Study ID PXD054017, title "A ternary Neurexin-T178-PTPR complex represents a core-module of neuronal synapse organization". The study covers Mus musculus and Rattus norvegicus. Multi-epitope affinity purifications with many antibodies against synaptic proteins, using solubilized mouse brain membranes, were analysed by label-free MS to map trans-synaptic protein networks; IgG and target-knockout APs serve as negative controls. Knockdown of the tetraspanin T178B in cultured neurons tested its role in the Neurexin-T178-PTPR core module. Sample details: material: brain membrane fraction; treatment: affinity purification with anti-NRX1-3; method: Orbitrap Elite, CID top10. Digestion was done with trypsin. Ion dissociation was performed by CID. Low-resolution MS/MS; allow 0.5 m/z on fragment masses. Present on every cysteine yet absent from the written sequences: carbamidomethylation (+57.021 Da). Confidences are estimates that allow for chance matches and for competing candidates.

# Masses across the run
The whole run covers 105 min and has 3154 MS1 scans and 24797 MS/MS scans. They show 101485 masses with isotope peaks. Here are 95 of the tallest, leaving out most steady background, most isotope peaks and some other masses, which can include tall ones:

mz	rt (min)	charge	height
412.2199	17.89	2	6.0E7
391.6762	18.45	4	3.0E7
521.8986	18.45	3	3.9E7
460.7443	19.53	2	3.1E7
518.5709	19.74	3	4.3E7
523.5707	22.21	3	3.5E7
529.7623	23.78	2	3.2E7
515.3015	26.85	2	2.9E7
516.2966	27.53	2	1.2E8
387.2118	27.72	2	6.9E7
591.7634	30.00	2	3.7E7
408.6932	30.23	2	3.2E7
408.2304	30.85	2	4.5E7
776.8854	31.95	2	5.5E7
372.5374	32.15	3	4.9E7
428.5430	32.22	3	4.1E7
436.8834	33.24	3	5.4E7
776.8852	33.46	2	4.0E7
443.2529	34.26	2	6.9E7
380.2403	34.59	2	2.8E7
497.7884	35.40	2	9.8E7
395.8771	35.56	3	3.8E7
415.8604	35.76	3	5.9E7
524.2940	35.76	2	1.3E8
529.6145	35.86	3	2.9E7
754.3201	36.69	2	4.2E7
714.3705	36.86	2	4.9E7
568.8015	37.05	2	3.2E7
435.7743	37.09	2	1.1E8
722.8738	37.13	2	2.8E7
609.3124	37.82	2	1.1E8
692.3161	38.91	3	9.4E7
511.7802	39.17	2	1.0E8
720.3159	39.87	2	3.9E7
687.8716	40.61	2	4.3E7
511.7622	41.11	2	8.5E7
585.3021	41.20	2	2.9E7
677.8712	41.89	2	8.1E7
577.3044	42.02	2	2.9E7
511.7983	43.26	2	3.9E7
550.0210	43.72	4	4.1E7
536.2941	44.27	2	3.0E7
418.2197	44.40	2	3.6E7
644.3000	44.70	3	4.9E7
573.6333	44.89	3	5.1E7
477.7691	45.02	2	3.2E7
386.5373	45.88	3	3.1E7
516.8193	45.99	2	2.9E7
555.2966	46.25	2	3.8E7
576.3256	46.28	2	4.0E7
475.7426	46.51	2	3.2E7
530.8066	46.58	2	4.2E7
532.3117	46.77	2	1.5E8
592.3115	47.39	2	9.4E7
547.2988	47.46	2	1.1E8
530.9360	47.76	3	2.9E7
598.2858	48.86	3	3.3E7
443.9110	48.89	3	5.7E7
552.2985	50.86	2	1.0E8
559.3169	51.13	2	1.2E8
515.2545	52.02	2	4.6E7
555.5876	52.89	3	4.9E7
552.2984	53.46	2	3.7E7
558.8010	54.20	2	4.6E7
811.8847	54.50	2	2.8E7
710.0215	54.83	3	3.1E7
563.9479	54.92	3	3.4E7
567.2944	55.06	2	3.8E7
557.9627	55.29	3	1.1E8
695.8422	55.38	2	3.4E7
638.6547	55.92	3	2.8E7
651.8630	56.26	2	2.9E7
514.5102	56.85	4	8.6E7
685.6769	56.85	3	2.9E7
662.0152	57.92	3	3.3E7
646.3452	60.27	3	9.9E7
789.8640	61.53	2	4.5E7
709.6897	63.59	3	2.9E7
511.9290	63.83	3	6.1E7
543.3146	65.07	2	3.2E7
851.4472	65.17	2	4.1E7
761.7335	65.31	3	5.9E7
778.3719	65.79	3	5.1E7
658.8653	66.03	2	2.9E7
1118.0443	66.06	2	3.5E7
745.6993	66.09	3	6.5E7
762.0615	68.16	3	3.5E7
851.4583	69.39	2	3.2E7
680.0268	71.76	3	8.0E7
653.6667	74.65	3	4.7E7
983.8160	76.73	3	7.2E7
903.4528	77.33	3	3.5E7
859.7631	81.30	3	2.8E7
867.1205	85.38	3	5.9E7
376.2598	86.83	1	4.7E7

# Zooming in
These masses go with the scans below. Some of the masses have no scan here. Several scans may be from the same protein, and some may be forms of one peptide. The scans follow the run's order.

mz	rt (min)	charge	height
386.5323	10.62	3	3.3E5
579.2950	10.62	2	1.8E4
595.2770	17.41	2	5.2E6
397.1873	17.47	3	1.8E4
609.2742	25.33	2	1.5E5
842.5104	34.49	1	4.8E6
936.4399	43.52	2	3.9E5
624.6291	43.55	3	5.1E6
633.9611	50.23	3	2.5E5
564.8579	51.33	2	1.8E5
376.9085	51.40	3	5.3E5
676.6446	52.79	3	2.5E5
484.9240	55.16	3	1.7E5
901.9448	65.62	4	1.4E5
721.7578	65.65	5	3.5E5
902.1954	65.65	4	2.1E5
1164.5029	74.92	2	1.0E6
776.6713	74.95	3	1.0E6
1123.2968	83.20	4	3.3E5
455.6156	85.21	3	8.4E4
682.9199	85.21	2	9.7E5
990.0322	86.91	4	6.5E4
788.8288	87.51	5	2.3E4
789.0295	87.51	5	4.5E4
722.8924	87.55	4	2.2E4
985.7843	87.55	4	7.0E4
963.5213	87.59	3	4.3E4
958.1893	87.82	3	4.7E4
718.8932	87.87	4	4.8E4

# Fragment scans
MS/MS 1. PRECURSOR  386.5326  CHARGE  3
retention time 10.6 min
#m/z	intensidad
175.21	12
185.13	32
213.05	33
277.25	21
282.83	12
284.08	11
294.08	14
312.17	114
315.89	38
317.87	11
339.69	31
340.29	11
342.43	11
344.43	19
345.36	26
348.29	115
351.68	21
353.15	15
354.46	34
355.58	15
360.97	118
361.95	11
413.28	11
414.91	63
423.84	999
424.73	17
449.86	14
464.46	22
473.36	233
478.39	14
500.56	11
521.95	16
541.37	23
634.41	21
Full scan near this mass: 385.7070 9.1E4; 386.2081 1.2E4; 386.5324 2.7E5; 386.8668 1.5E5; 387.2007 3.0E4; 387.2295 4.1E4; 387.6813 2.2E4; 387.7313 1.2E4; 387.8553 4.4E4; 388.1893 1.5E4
Best hit: DPVPAHQTHR [99%]
From: Solute carrier organic anion transporter family member 3A1 (Slco3a1, Q8R3L5)
Peak assignments:
y7 2+ or b8 2+: 423.84
y8 2+: 473.36
y9 3+: 348.29
y2 or b3: 312.17
y8 3+: 315.89
b2: 213.05
a2: 185.13
y5 2+: 339.69
y4: 541.37

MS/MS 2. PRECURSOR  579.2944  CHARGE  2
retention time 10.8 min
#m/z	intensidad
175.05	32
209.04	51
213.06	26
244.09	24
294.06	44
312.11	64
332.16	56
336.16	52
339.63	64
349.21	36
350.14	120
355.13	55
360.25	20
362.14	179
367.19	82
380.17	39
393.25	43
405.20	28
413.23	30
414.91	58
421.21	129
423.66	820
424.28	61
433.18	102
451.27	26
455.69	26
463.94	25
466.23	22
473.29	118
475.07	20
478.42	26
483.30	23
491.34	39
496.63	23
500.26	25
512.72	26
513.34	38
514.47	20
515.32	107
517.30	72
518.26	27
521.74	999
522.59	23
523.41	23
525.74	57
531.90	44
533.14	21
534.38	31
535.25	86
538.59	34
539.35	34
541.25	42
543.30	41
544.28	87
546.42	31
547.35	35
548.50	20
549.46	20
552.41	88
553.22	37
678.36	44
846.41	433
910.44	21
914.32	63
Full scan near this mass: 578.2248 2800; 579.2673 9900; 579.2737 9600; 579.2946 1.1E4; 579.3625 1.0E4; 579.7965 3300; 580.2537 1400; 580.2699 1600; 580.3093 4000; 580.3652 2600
The same neutral mass as scan 1, in a different charge state and at about the same time. Shared peaks include that scan's b2, y4 and y8 2+.
Best hit: DPVPAHQTHR [99%]
From: Solute carrier organic anion transporter family member 3A1 (Slco3a1, Q8R3L5)
Peak assignments:
y9 2+: 521.74
y7 2+ or b8 2+: 423.66
y7: 846.41
y8 2+: 473.29
y5: 678.36
y4: 541.25
y1: 175.05
y3: 413.23
b2: 213.06

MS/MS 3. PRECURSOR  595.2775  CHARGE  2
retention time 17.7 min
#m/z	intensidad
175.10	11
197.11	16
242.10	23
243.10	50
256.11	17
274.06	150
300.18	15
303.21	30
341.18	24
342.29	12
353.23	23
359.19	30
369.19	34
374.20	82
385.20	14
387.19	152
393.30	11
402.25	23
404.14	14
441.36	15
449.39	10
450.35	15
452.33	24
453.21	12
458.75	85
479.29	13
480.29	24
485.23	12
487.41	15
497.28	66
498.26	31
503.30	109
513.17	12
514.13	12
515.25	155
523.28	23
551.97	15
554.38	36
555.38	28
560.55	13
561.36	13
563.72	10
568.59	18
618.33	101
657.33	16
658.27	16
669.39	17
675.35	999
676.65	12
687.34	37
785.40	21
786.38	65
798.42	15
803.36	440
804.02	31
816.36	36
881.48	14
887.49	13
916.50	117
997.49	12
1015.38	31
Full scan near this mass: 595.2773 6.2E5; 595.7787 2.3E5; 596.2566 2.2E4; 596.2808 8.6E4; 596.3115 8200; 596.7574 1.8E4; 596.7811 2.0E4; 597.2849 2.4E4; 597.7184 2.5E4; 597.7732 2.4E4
Best hit: SGELQGDEAQR [99%]
From: Solute carrier organic anion transporter family member 3A1 (Slco3a1, Q8R3L5)
Peak assignments:
y6: 675.35
y7: 803.36
b5: 515.25
b4: 387.19
b3: 274.06
y8: 916.50
y4: 503.30
y5: 618.33
y8 2+: 458.75
y3: 374.20
b5-H2O: 497.28
y7-NH3: 786.38
b7: 687.34
b8: 816.36
b6-H2O: 554.38
b4-H2O: 369.19
b10: 1015.38
y2: 303.21
a4: 359.19
y7 2+: 402.25
y9 2+: 523.28
y7-H2O: 785.40

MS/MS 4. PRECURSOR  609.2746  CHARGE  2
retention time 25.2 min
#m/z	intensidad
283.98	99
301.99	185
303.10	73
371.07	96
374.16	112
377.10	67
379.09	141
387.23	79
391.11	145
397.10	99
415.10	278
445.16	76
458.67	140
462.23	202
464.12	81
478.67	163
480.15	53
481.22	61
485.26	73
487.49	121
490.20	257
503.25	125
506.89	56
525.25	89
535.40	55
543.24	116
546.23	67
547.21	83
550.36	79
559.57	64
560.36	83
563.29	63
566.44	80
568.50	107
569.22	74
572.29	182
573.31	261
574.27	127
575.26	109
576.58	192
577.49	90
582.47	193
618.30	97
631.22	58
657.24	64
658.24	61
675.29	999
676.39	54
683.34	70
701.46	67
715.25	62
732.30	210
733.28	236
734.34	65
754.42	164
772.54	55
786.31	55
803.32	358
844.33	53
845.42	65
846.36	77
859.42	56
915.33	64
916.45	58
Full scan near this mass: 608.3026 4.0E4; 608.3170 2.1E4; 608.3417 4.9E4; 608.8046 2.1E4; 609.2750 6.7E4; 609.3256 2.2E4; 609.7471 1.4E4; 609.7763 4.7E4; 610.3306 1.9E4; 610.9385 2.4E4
Best hit: [+27.9949]-SGELQGDEAQR [45%]; alternatively S[+27.9949]GELQGDEAQR [40%]; alternatively another sequence or form [15%]
From: Solute carrier organic anion transporter family member 3A1 (Slco3a1, Q8R3L5)
Peak assignments for the first candidate:
y6: 675.29
y7: 803.32
b4: 415.10
b3: 301.99
y8 2+: 458.67
y4: 503.25
b5: 543.24
y3: 374.16
b3-H2O: 283.98
b4-H2O: 397.10
y5: 618.30
b5-H2O: 525.25
a4: 387.23
y2: 303.10
y4-H2O: 485.26
y6-H2O: 657.24
b9: 915.33
b7: 715.25
y7-NH3: 786.31
y6 isotope: 676.39
b8: 844.33

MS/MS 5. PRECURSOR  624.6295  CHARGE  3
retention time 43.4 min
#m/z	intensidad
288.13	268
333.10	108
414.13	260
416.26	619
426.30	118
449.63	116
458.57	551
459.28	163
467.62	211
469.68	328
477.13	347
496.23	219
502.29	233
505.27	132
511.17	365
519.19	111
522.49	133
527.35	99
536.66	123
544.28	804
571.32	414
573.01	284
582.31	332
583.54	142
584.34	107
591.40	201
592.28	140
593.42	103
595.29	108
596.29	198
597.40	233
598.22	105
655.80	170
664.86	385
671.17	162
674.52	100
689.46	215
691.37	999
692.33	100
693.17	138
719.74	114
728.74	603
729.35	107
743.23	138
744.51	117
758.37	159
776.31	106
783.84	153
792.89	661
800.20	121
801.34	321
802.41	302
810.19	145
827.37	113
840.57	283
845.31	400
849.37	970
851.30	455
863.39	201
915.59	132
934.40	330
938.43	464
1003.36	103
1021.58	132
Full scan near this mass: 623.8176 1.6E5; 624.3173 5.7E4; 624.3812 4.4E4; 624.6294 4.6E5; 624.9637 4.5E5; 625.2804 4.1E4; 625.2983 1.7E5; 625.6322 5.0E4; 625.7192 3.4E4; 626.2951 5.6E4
Best hit: HPLEPDSSASCFQQLR [99%]
From: Solute carrier organic anion transporter family member 3A1 (Slco3a1, Q8R3L5)
Peak assignments:
y5: 691.37
b15 2+: 849.37
y4: 544.28
b14 2+: 792.89
y3: 416.26
b13 2+: 728.74
y7: 938.43
y6: 851.30
b12 2+: 664.86
b10 2+: 511.17
b4: 477.13
b9: 934.40
y7 2+: 469.68
y2: 288.13
b10-H2O 2+: 502.29
b9 2+: 467.62
b11 2+: 591.40
b8: 863.39
b12-H2O 2+: 655.80
b14-H2O 2+: 783.84
y8 2+: 505.27
y6 2+: 426.30
b13-H2O 2+: 719.74
b7: 776.31
y5 isotope: 692.33

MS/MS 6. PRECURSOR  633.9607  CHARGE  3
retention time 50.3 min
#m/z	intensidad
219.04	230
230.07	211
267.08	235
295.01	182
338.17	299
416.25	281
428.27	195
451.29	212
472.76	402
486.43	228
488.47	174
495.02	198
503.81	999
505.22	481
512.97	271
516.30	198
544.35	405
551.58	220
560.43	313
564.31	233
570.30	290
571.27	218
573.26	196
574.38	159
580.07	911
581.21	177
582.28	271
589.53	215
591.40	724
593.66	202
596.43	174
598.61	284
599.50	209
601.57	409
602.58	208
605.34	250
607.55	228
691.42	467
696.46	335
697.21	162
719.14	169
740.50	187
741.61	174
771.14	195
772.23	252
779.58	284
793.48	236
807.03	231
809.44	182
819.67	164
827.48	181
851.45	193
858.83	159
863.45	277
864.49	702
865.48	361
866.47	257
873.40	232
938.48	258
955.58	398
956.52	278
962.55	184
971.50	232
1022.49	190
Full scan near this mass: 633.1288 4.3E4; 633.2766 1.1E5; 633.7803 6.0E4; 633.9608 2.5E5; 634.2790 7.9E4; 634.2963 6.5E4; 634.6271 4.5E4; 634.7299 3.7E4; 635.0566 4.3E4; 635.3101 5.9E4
Relative to scan 5, the neutral mass is about 27.99 Da heavier. The peaks in common include that scan's y3, y4, y5, y6 and y7. Moved by the same mass, divided by the ion's charge: scan 5's b4 to 505.22, b11 2+ to 605.34, b14 2+ to 807.03, b15 2+ to 863.45.
Best hit: [+27.9949]-HPLEPDSSASCFQQLR [75%]; alternatively another sequence or form [25%]
From: Solute carrier organic anion transporter family member 3A1 (Slco3a1, Q8R3L5), if the peptide is right
Peak assignments:
b4: 505.22
y5: 691.42
y4: 544.35
b9-H2O 2+: 472.76
y3: 416.25
b15 2+: 863.45
y7: 938.48
b11 2+: 605.34
b8-H2O: 873.40
b14 2+: 807.03
y6: 851.45
b11-H2O 2+: 596.43
y14 2+: 819.67

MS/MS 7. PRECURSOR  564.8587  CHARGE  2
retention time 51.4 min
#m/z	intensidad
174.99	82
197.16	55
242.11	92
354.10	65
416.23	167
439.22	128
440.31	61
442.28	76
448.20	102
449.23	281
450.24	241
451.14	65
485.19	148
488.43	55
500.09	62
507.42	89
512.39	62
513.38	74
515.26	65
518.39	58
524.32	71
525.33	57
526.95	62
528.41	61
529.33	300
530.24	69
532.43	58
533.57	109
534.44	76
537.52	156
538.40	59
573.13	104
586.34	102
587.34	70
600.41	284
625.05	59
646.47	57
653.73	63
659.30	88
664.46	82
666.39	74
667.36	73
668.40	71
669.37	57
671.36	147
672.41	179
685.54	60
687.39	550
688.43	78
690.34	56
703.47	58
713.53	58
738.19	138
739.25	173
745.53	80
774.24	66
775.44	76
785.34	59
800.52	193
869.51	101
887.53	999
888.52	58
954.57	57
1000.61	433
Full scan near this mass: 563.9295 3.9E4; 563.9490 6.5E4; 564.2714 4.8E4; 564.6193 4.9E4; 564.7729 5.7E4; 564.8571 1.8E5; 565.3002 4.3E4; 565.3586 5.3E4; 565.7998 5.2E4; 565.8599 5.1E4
Best hit: KLSLSALGAIR [99%]
From: Solute carrier organic anion transporter family member 3A1 (Slco3a1, Q8R3L5)
Peak assignments:
y9: 887.53
y7: 687.39
y10: 1000.61
y5 or b5: 529.33
y6 or b6: 600.41
y8: 800.52
y4: 416.23
y9-H2O: 869.51
b2: 242.11
y1: 174.99
y7 isotope: 688.43
b4: 442.28
y9 isotope: 888.52
b7: 713.53
b10: 954.57

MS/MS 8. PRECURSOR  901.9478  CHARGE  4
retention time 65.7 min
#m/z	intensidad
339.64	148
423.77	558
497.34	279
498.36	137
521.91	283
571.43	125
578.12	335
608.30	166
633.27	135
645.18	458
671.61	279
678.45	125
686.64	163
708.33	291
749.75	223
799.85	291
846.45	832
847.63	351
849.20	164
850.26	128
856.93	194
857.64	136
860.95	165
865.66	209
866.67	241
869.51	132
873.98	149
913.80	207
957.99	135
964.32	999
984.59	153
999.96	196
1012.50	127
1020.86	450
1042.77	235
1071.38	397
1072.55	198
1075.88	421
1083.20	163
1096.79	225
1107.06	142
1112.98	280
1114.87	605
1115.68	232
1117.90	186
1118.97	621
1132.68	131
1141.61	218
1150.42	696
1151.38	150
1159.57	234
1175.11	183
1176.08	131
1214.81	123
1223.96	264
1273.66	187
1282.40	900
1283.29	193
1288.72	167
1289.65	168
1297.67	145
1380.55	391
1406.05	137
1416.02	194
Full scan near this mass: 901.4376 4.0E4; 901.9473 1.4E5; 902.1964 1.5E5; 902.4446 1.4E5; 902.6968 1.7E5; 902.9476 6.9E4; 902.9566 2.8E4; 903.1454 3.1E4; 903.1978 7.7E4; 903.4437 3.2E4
Against scan 2, the neutral mass is about 2447.19 Da heavier. The peaks in common include that scan's y5, y7 and y9 2+.
Best hit: NHEGGLSTSEFFASTLTLDNLGRDPVPAHQTHR [99%]
From: Solute carrier organic anion transporter family member 3A1 (Slco3a1, Q8R3L5)
Peak assignments:
y17 2+: 964.32
b24 2+: 1282.40
y7: 846.45
y21 2+: 1150.42
y31 3+: 1118.97
y20 2+: 1114.87
y7 2+: 423.77
y18 2+: 1020.86
y30 3+: 1075.88
y19 2+: 1071.38
b26 2+: 1380.55
y7 isotope: 847.63
y9 2+: 521.91
y22 2+: 1223.96
y9: 1042.77
b11: 1159.57
y16 2+: 913.80
b12-NH3: 1289.65
b6: 608.30
b10: 1012.50
y5: 678.45

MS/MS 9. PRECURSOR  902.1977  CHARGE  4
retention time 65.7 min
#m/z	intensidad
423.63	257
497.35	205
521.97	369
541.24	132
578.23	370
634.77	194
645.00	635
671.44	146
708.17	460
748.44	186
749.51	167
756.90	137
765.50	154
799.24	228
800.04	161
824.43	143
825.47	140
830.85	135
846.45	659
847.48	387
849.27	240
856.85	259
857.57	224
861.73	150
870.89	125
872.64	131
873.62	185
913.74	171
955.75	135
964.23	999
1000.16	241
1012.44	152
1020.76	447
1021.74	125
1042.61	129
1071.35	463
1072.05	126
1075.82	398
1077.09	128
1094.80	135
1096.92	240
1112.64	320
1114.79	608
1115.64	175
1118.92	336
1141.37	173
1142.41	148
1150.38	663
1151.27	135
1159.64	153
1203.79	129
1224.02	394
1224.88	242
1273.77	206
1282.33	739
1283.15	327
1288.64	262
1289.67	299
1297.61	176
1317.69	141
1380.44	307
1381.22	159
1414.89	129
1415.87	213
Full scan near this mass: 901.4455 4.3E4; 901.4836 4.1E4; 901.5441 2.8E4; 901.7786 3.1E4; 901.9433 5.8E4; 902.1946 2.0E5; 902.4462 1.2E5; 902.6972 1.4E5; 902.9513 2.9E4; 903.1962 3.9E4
Best hit: NHEGGLSTSEFFASTLTLDNLGRDPVPAHQTHR via the M+1 peak [95%]
From: Solute carrier organic anion transporter family member 3A1 (Slco3a1, Q8R3L5)
Peak assignments:
y17 2+: 964.23
b24 2+: 1282.33
y21 2+: 1150.38
y7: 846.45
y20 2+: 1114.79
y19 2+: 1071.35
y18 2+: 1020.76
y30 3+: 1075.82
y22 2+: 1224.02
y7 isotope: 847.48
y9 2+: 521.97
y31 3+: 1118.92
b26 2+: 1380.44
y27 3+: 1000.16
y23 2+: 1297.61
y16 2+: 913.74
b11: 1159.64
b10: 1012.44
b16-H2O 2+: 830.85
y4: 541.24
y9: 1042.61

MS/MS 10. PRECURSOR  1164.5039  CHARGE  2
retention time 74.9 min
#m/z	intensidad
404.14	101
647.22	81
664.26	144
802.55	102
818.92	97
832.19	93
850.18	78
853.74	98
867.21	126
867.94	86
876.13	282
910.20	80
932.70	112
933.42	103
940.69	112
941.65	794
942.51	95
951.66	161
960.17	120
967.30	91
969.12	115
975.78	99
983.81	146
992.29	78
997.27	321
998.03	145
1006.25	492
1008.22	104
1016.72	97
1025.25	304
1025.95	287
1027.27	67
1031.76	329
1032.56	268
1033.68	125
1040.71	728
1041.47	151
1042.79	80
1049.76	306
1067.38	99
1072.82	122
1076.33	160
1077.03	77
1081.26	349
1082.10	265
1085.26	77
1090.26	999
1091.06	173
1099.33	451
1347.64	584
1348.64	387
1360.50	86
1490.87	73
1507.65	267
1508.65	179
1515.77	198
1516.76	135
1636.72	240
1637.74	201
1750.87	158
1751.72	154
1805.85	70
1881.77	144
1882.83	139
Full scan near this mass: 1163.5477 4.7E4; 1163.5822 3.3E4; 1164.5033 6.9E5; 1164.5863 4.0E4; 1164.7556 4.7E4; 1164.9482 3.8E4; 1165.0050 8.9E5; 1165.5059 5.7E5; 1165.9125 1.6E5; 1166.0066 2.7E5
Best hit: FIYNLEDHEWCENMESVL [90%]
From: Solute carrier organic anion transporter family member 3A1 (Slco3a1, Q8R3L5)
Peak assignments:
b14 2+: 941.65
b10: 1347.64
b15 2+: 1006.25
b17 2+: 1099.33
b10 isotope: 1348.64
b16 2+: 1049.76
b13 2+: 876.13
b8: 1032.56
b11: 1507.65
b12: 1636.72
b12 isotope: 1637.74
b11 isotope: 1508.65
b13: 1750.87
b13 isotope: 1751.72
b14: 1881.77
b14 isotope: 1882.83
b8 isotope: 1033.68
b12 2+: 818.92

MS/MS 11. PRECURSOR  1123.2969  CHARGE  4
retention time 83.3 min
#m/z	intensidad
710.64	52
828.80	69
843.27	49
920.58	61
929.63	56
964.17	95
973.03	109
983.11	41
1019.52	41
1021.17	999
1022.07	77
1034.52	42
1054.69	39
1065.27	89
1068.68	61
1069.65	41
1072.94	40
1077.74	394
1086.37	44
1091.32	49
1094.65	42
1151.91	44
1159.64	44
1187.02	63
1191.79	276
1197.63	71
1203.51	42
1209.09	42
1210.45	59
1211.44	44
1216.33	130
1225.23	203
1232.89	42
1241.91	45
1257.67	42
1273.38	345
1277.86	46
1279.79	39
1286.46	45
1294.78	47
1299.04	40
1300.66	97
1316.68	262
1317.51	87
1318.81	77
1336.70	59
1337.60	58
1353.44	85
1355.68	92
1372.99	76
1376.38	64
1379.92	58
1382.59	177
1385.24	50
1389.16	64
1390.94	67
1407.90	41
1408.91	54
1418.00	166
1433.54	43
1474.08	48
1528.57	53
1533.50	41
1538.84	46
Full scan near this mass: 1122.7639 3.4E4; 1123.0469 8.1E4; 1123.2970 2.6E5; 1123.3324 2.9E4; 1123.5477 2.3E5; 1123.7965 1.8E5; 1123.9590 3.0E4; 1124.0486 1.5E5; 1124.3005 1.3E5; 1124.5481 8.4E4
Best hit: GFDPSSPVLHELTFQAMSYDLLPIENDVYKYETSGIGEAR via the M+1 peak [30%]; alternatively GFDPSSPVLHELTFQAMSYDLLPIEN[+0.9840]DVYKYETSGIGEAR [5%]; alternatively another sequence or form [65%]
From: Syntaxin-binding protein 1 (Stxbp1, O08599), if the peptide is right
Peak assignments for the first candidate:
y18 2+: 1021.17
y19 2+: 1077.74
y22 2+: 1273.38
y21 2+: 1191.79
y23 2+: 1316.68
b22 2+: 1225.23
y24 2+: 1382.59
y25 2+: 1418.00
b22-H2O 2+: 1216.33
b18 2+: 973.03
y34 3+: 1300.66
y12-H2O: 1355.68
b36 3+: 1353.44
b10-H2O: 1019.52

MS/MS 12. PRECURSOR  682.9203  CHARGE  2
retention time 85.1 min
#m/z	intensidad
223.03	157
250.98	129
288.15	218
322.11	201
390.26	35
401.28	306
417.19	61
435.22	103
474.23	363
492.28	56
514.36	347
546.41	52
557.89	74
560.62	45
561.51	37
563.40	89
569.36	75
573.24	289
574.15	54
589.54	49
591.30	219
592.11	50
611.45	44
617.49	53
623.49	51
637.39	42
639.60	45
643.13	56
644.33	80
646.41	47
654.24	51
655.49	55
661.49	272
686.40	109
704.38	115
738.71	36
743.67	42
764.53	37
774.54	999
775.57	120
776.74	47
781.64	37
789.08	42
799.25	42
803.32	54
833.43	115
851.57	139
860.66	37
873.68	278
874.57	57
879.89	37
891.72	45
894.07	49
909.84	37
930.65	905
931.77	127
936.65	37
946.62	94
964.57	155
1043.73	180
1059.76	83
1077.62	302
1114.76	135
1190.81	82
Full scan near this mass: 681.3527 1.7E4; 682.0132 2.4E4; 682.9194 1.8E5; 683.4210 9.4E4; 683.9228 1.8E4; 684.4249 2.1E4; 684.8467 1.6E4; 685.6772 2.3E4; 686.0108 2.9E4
Best hit: SYALGVLFLLLR [99%]
From: Solute carrier organic anion transporter family member 3A1 (Slco3a1, Q8R3L5)
Peak assignments:
y6: 774.54
y8: 930.65
b5-H2O: 474.23
y4: 514.36
y3: 401.28
b10: 1077.62
b6-H2O: 573.24
y7: 873.68
y5: 661.49
b6: 591.30
y2: 288.15
b3: 322.11
y9: 1043.73
a2: 223.03
b9: 964.57
b8: 851.57
y10: 1114.76
b2: 250.98
y8 isotope: 931.77
y6 isotope: 775.57
b7: 704.38
b8-H2O: 833.43
b7-H2O: 686.40
b4: 435.22
b9-H2O: 946.62
b11: 1190.81
y5-NH3: 644.33
y10 2+: 557.89
b4-H2O: 417.19
y7 isotope: 874.57
b5: 492.28
b6-H2O isotope: 574.15
b6 isotope: 592.11
y11 2+: 639.60

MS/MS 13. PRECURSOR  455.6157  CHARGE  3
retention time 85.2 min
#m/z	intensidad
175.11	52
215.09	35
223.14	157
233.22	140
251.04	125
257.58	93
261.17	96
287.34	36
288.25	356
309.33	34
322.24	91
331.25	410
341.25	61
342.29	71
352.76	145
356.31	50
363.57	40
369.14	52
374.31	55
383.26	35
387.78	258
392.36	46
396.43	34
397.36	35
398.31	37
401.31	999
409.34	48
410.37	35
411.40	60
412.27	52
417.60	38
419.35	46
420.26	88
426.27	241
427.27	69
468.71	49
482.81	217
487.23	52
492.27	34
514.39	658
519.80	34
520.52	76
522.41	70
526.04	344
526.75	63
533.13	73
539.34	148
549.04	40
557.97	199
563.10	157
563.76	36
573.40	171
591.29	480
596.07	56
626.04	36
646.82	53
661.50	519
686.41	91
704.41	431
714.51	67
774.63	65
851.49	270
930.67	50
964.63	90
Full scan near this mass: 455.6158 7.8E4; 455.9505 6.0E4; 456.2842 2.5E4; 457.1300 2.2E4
The same neutral mass as scan 12, in a different charge state and at about the same time. Shared peaks include scan 12's b9, y2, y3, y4, y5, y6, y8 and y10 2+.
Best hit: SYALGVLFLLLR [99%]
From: Solute carrier organic anion transporter family member 3A1 (Slco3a1, Q8R3L5)
Peak assignments:
y3: 401.31
y4: 514.39
y5: 661.50
b6: 591.29
b7: 704.41
y5 2+: 331.25
y2: 288.25
b8: 851.49
y6 2+: 387.78
b8 2+: 426.27
b9 2+: 482.81
y10 2+: 557.97
b6-H2O: 573.40
a2: 223.14
b10 2+: 539.34
b7 2+: 352.76
b2: 251.04
b3: 322.24
b7-H2O: 686.41
b9: 964.63
y9 2+: 522.41
y6: 774.63
b11 2+: 596.07
y1: 175.11
y8: 930.67
y3-H2O: 383.26
b5: 492.27

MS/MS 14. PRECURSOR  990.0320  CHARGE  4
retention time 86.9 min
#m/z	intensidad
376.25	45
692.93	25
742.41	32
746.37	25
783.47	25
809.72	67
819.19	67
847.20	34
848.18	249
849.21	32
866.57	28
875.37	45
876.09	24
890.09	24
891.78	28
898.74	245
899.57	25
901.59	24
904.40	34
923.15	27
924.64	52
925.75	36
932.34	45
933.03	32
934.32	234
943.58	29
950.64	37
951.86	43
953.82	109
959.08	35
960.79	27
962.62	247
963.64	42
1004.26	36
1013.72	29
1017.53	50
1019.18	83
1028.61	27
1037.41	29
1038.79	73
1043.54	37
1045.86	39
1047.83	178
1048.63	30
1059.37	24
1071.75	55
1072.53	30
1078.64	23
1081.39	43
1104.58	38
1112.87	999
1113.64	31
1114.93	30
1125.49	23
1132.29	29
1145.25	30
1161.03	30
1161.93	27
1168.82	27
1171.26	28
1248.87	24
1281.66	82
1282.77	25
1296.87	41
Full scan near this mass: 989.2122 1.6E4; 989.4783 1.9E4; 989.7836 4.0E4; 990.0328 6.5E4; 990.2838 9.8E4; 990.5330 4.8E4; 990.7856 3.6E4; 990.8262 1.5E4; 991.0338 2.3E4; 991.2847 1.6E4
Best hit: TATNMM[+15.9949]YLLLIGAQVLLGIGATPVQPLGVSYIDDHVR via the M+1 peak [30%]; alternatively TATNM[+15.9949]MYLLLIGAQVLLGIGATPVQPLGVSYIDDHVR via the M+1 peak [30%]; alternatively TATN[+0.9840]M[+15.9949]MYLLLIGAQVLLGIGATPVQPLGVSYIDDHVR [15%]; alternatively TATNM[+15.9949]MYLLLIGAQ[+0.9840]VLLGIGATPVQPLGVSYIDDHVR [15%]; alternatively another sequence or form [10%]
From: Solute carrier organic anion transporter family member 3A1 (Slco3a1, Q8R3L5)
Peak assignments for the first candidate:
y15 2+: 848.18
y18 2+: 962.62
y16 2+: 898.74
y17 2+: 934.32
y20 2+: 1047.83
y18-H2O 2+ or y18-NH3 2+: 953.82
y19 2+: 1019.18
b11: 1281.66
b11 isotope: 1282.77

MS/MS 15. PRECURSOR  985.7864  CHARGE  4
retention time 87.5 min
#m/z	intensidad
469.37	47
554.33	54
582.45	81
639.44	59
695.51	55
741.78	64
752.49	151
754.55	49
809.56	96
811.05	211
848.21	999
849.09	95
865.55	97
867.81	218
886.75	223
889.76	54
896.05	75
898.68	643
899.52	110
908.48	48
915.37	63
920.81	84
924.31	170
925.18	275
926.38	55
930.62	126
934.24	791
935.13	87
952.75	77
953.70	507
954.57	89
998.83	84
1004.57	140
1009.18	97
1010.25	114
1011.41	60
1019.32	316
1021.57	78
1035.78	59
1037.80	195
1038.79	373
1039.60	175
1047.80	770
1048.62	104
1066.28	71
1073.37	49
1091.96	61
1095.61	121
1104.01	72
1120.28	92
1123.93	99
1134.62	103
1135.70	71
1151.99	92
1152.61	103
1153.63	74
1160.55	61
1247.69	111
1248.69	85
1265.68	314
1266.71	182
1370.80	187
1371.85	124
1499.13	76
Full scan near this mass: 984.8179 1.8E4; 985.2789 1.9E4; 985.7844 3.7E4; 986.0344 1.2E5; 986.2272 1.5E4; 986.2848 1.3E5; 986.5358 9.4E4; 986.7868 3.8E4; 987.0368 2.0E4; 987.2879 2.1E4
Best hit: TATNMMYLLLIGAQVLLGIGATPVQPLGVSYIDDHVR [90%]
From: Solute carrier organic anion transporter family member 3A1 (Slco3a1, Q8R3L5)
Peak assignments:
y15 2+: 848.21
y17 2+: 934.24
y20 2+: 1047.80
y16 2+: 898.68
y18-H2O 2+: 953.70
y20-H2O 2+: 1038.79
y19 2+: 1019.32
b11: 1265.68
b20 2+: 1037.80
y12: 1370.80
b11 isotope: 1266.71
b17 2+ or y27-H2O 3+: 924.31
y8: 1004.57
y27 3+: 930.62
y12 isotope: 1371.85
y19-H2O 2+: 1010.25
b11-H2O: 1247.69
b10: 1152.61
b10-H2O: 1134.62
b22 2+: 1123.93
b19 2+: 1009.18
b11-H2O isotope: 1248.69
b9-H2O: 1021.57
b18 2+: 952.75
b10 isotope: 1153.63
y10: 1160.55
b21 2+: 1073.37
y6: 754.55
b8-H2O: 908.48

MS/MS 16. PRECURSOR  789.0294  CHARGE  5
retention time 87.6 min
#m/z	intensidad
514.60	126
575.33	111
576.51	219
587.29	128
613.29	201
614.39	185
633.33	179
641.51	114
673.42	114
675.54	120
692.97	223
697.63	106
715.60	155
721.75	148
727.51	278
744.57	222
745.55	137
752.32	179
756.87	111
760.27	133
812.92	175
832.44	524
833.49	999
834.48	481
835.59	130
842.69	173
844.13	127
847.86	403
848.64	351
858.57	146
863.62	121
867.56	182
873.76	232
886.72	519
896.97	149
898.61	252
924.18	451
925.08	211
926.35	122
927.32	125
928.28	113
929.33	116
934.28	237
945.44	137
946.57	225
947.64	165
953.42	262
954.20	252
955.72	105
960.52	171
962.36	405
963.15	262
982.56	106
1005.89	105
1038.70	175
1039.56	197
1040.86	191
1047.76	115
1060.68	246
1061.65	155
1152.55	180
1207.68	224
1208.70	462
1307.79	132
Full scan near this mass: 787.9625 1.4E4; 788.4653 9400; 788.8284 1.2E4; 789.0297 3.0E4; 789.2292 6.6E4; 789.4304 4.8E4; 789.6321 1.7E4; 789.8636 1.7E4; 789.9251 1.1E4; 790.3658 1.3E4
Best hit: TATNMMYLLLIGAQVLLGIGATPVQPLGVSYIDDHVR via the M+1 peak [90%]
From: Solute carrier organic anion transporter family member 3A1 (Slco3a1, Q8R3L5)
Peak assignments:
y18 2+: 962.36
y15 2+: 847.86
b9: 1039.56
b10: 1152.55
b8: 926.35
y20 2+: 1047.76

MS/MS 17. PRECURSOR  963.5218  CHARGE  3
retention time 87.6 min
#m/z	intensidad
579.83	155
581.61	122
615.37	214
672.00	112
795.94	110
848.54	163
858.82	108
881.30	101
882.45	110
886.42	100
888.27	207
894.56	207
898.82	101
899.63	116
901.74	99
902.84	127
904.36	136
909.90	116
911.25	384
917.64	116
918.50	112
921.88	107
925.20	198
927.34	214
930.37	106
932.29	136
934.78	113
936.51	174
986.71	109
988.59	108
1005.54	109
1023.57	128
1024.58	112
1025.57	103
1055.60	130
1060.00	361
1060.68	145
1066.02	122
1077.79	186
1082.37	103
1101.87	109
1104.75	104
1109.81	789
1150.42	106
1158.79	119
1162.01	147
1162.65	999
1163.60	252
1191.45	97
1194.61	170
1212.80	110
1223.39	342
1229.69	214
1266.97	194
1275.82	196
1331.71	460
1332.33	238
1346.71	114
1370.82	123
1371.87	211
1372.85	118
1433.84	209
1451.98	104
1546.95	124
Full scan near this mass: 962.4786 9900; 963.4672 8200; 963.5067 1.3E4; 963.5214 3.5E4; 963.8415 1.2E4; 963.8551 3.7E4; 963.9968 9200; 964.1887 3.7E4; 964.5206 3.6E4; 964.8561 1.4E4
Best hit: LIGCGGIVM[+15.9949]ALGALLSALPEFLTHQYK [99%]
From: Solute carrier organic anion transporter family member 3A1 (Slco3a1, Q8R3L5)
Peak assignments:
y9: 1162.65
y20 2+: 1109.81
y25 2+: 1331.71
y19 2+: 1060.00
y23 2+: 1223.39
y9 isotope: 1163.60
b13: 1229.69
b13 2+: 615.37
b26 2+: 1371.87
y12: 1433.84
y16 2+: 894.56
y10: 1275.82
y7: 936.51
y22 2+: 1194.61
y13: 1546.95
b12: 1158.79
b9: 917.64
y11: 1346.71
b14 2+: 672.00
y18 2+: 986.71
b10: 988.59

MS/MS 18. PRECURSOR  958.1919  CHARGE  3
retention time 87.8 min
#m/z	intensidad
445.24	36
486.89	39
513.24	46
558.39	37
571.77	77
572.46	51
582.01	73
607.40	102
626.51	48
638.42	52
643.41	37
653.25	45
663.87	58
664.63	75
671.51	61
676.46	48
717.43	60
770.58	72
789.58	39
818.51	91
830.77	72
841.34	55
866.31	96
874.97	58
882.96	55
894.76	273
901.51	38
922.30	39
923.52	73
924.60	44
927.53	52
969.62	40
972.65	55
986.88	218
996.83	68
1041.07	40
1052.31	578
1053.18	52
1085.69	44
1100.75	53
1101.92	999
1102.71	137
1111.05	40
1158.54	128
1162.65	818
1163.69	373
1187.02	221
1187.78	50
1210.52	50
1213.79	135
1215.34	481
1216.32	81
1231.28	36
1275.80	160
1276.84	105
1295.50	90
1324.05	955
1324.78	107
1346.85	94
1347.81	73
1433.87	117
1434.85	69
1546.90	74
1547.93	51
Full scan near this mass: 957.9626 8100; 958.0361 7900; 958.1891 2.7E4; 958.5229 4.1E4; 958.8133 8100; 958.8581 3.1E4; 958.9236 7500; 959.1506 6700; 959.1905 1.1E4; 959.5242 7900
Relative to scan 17, this peptide measures about 15.99 Da lighter. The peaks in common include that scan's y9, y10, y11, y12, y13, y16 2+ and y18 2+. Moved by the same mass, divided by the ion's charge: that scan's b9 to 901.51, b10 to 972.65, b13 to 1213.79, b13 2+ to 607.40, y19 2+ to 1052.31.
Best hit: LIGCGGIVMALGALLSALPEFLTHQYK [99%]
From: Solute carrier organic anion transporter family member 3A1 (Slco3a1, Q8R3L5)
Peak assignments:
y20 2+: 1101.92
y25 2+: 1324.05
y9: 1162.65
y19 2+: 1052.31
y23 2+: 1215.34
y9 isotope: 1163.69
y16 2+: 894.76
y22 2+: 1187.02
y18 2+: 986.88
y10: 1275.80
b13: 1213.79
y21 2+: 1158.54
y12: 1433.87
y10 isotope: 1276.84
b13 2+: 607.40
y15 2+: 866.31
y11: 1346.85
y24 2+: 1295.50
y13: 1546.90
y11 isotope: 1347.81
y9 2+: 582.01
b8: 770.58
y14 2+: 830.77
y12 isotope: 1434.85
b7: 671.51
b10: 972.65
y10 2+: 638.42
y13 isotope: 1547.93
y5: 676.46
b11: 1085.69
y6: 789.58
b9: 901.51

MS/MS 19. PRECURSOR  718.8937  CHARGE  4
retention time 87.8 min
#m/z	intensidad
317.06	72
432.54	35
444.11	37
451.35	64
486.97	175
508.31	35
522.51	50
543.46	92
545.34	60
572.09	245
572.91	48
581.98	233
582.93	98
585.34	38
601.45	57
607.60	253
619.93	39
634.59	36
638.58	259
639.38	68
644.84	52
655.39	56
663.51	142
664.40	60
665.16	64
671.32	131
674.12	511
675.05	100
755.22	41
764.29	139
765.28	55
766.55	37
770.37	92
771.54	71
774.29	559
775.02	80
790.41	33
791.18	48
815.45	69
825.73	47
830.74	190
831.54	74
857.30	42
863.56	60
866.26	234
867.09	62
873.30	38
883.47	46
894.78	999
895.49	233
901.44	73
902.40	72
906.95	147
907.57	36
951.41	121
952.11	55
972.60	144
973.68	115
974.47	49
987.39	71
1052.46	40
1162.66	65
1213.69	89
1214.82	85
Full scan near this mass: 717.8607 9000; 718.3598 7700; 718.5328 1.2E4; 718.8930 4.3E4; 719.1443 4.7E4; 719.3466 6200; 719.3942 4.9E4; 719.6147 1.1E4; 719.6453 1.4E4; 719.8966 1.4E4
The same neutral mass as scan 18, in a different charge state and at about the same time. Recurring here: that scan's b13, b13 2+, y9, y9 2+, y10 2+, y14 2+, y15 2+ and y16 2+.
Best hit: LIGCGGIVMALGALLSALPEFLTHQYK [99%]
From: Solute carrier organic anion transporter family member 3A1 (Slco3a1, Q8R3L5)
Peak assignments:
y16 2+: 894.78
y13 2+: 774.29
y11 2+: 674.12
y10 2+: 638.58
b13 2+: 607.60
y15 2+: 866.26
b19-H2O 2+: 895.49
y9 2+: 581.98
y14 2+: 830.74
b10 2+: 486.97
b10: 972.60
b16 2+: 764.29
b7: 671.32
y17 2+: 951.41
b8: 770.37
b11 2+: 543.46
b13: 1213.69
b13 isotope: 1214.82
b9: 901.44
y9: 1162.66
b9-H2O: 883.47
b4: 444.11

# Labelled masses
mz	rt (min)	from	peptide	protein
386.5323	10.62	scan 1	DPVPAHQTHR	Slco3a1
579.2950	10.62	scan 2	DPVPAHQTHR	Slco3a1
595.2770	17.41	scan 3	SGELQGDEAQR	Slco3a1
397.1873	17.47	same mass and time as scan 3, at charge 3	SGELQGDEAQR	Slco3a1
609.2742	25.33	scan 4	[+27.9949]-SGELQGDEAQR (site uncertain)	Slco3a1
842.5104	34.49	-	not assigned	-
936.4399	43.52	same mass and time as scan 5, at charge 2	HPLEPDSSASCFQQLR	Slco3a1
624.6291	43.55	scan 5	HPLEPDSSASCFQQLR	Slco3a1
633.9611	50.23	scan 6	[+27.9949]-HPLEPDSSASCFQQLR (uncertain)	Slco3a1, if the peptide is right
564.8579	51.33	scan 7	KLSLSALGAIR	Slco3a1
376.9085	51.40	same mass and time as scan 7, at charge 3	KLSLSALGAIR	Slco3a1
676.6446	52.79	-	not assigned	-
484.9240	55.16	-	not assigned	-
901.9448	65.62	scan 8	NHEGGLSTSEFFASTLTLDNLGRDPVPAHQTHR	Slco3a1
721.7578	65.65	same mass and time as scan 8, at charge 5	NHEGGLSTSEFFASTLTLDNLGRDPVPAHQTHR	Slco3a1
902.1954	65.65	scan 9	NHEGGLSTSEFFASTLTLDNLGRDPVPAHQTHR via the M+1 peak	Slco3a1
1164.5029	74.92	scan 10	FIYNLEDHEWCENMESVL	Slco3a1
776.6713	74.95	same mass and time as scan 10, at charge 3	FIYNLEDHEWCENMESVL	Slco3a1
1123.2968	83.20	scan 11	GFDPSSPVLHELTFQAMSYDLLPIENDVYKYETSGIGEAR via the M+1 peak (only a guess)	Stxbp1, if the peptide is right
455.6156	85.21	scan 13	SYALGVLFLLLR	Slco3a1
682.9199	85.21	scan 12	SYALGVLFLLLR	Slco3a1
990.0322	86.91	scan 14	TATNMM[+15.9949]YLLLIGAQVLLGIGATPVQPLGVSYIDDHVR via the M+1 peak (modification uncertain)	Slco3a1
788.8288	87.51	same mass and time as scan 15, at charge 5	TATNMMYLLLIGAQVLLGIGATPVQPLGVSYIDDHVR	Slco3a1
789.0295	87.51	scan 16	TATNMMYLLLIGAQVLLGIGATPVQPLGVSYIDDHVR via the M+1 peak	Slco3a1
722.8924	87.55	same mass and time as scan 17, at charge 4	LIGCGGIVM[+15.9949]ALGALLSALPEFLTHQYK	Slco3a1
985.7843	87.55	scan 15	TATNMMYLLLIGAQVLLGIGATPVQPLGVSYIDDHVR	Slco3a1
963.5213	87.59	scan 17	LIGCGGIVM[+15.9949]ALGALLSALPEFLTHQYK	Slco3a1
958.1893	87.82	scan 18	LIGCGGIVMALGALLSALPEFLTHQYK	Slco3a1
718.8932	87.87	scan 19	LIGCGGIVMALGALLSALPEFLTHQYK	Slco3a1

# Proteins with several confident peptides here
- Scans 1, 2, 3, 4, 5, 7, 8, 9, 10, 12, 13, 14, 15, 16, 17, 18 and 19: 9 peptides of Solute carrier organic anion transporter family member 3A1 (Slco3a1, Q8R3L5). These scans cover residues 15-25, 108-134, 171-207, 321-336, 412-422, 571-582, 658-690 and 693-710 of its 710 residues. Scan 6 may belong here too.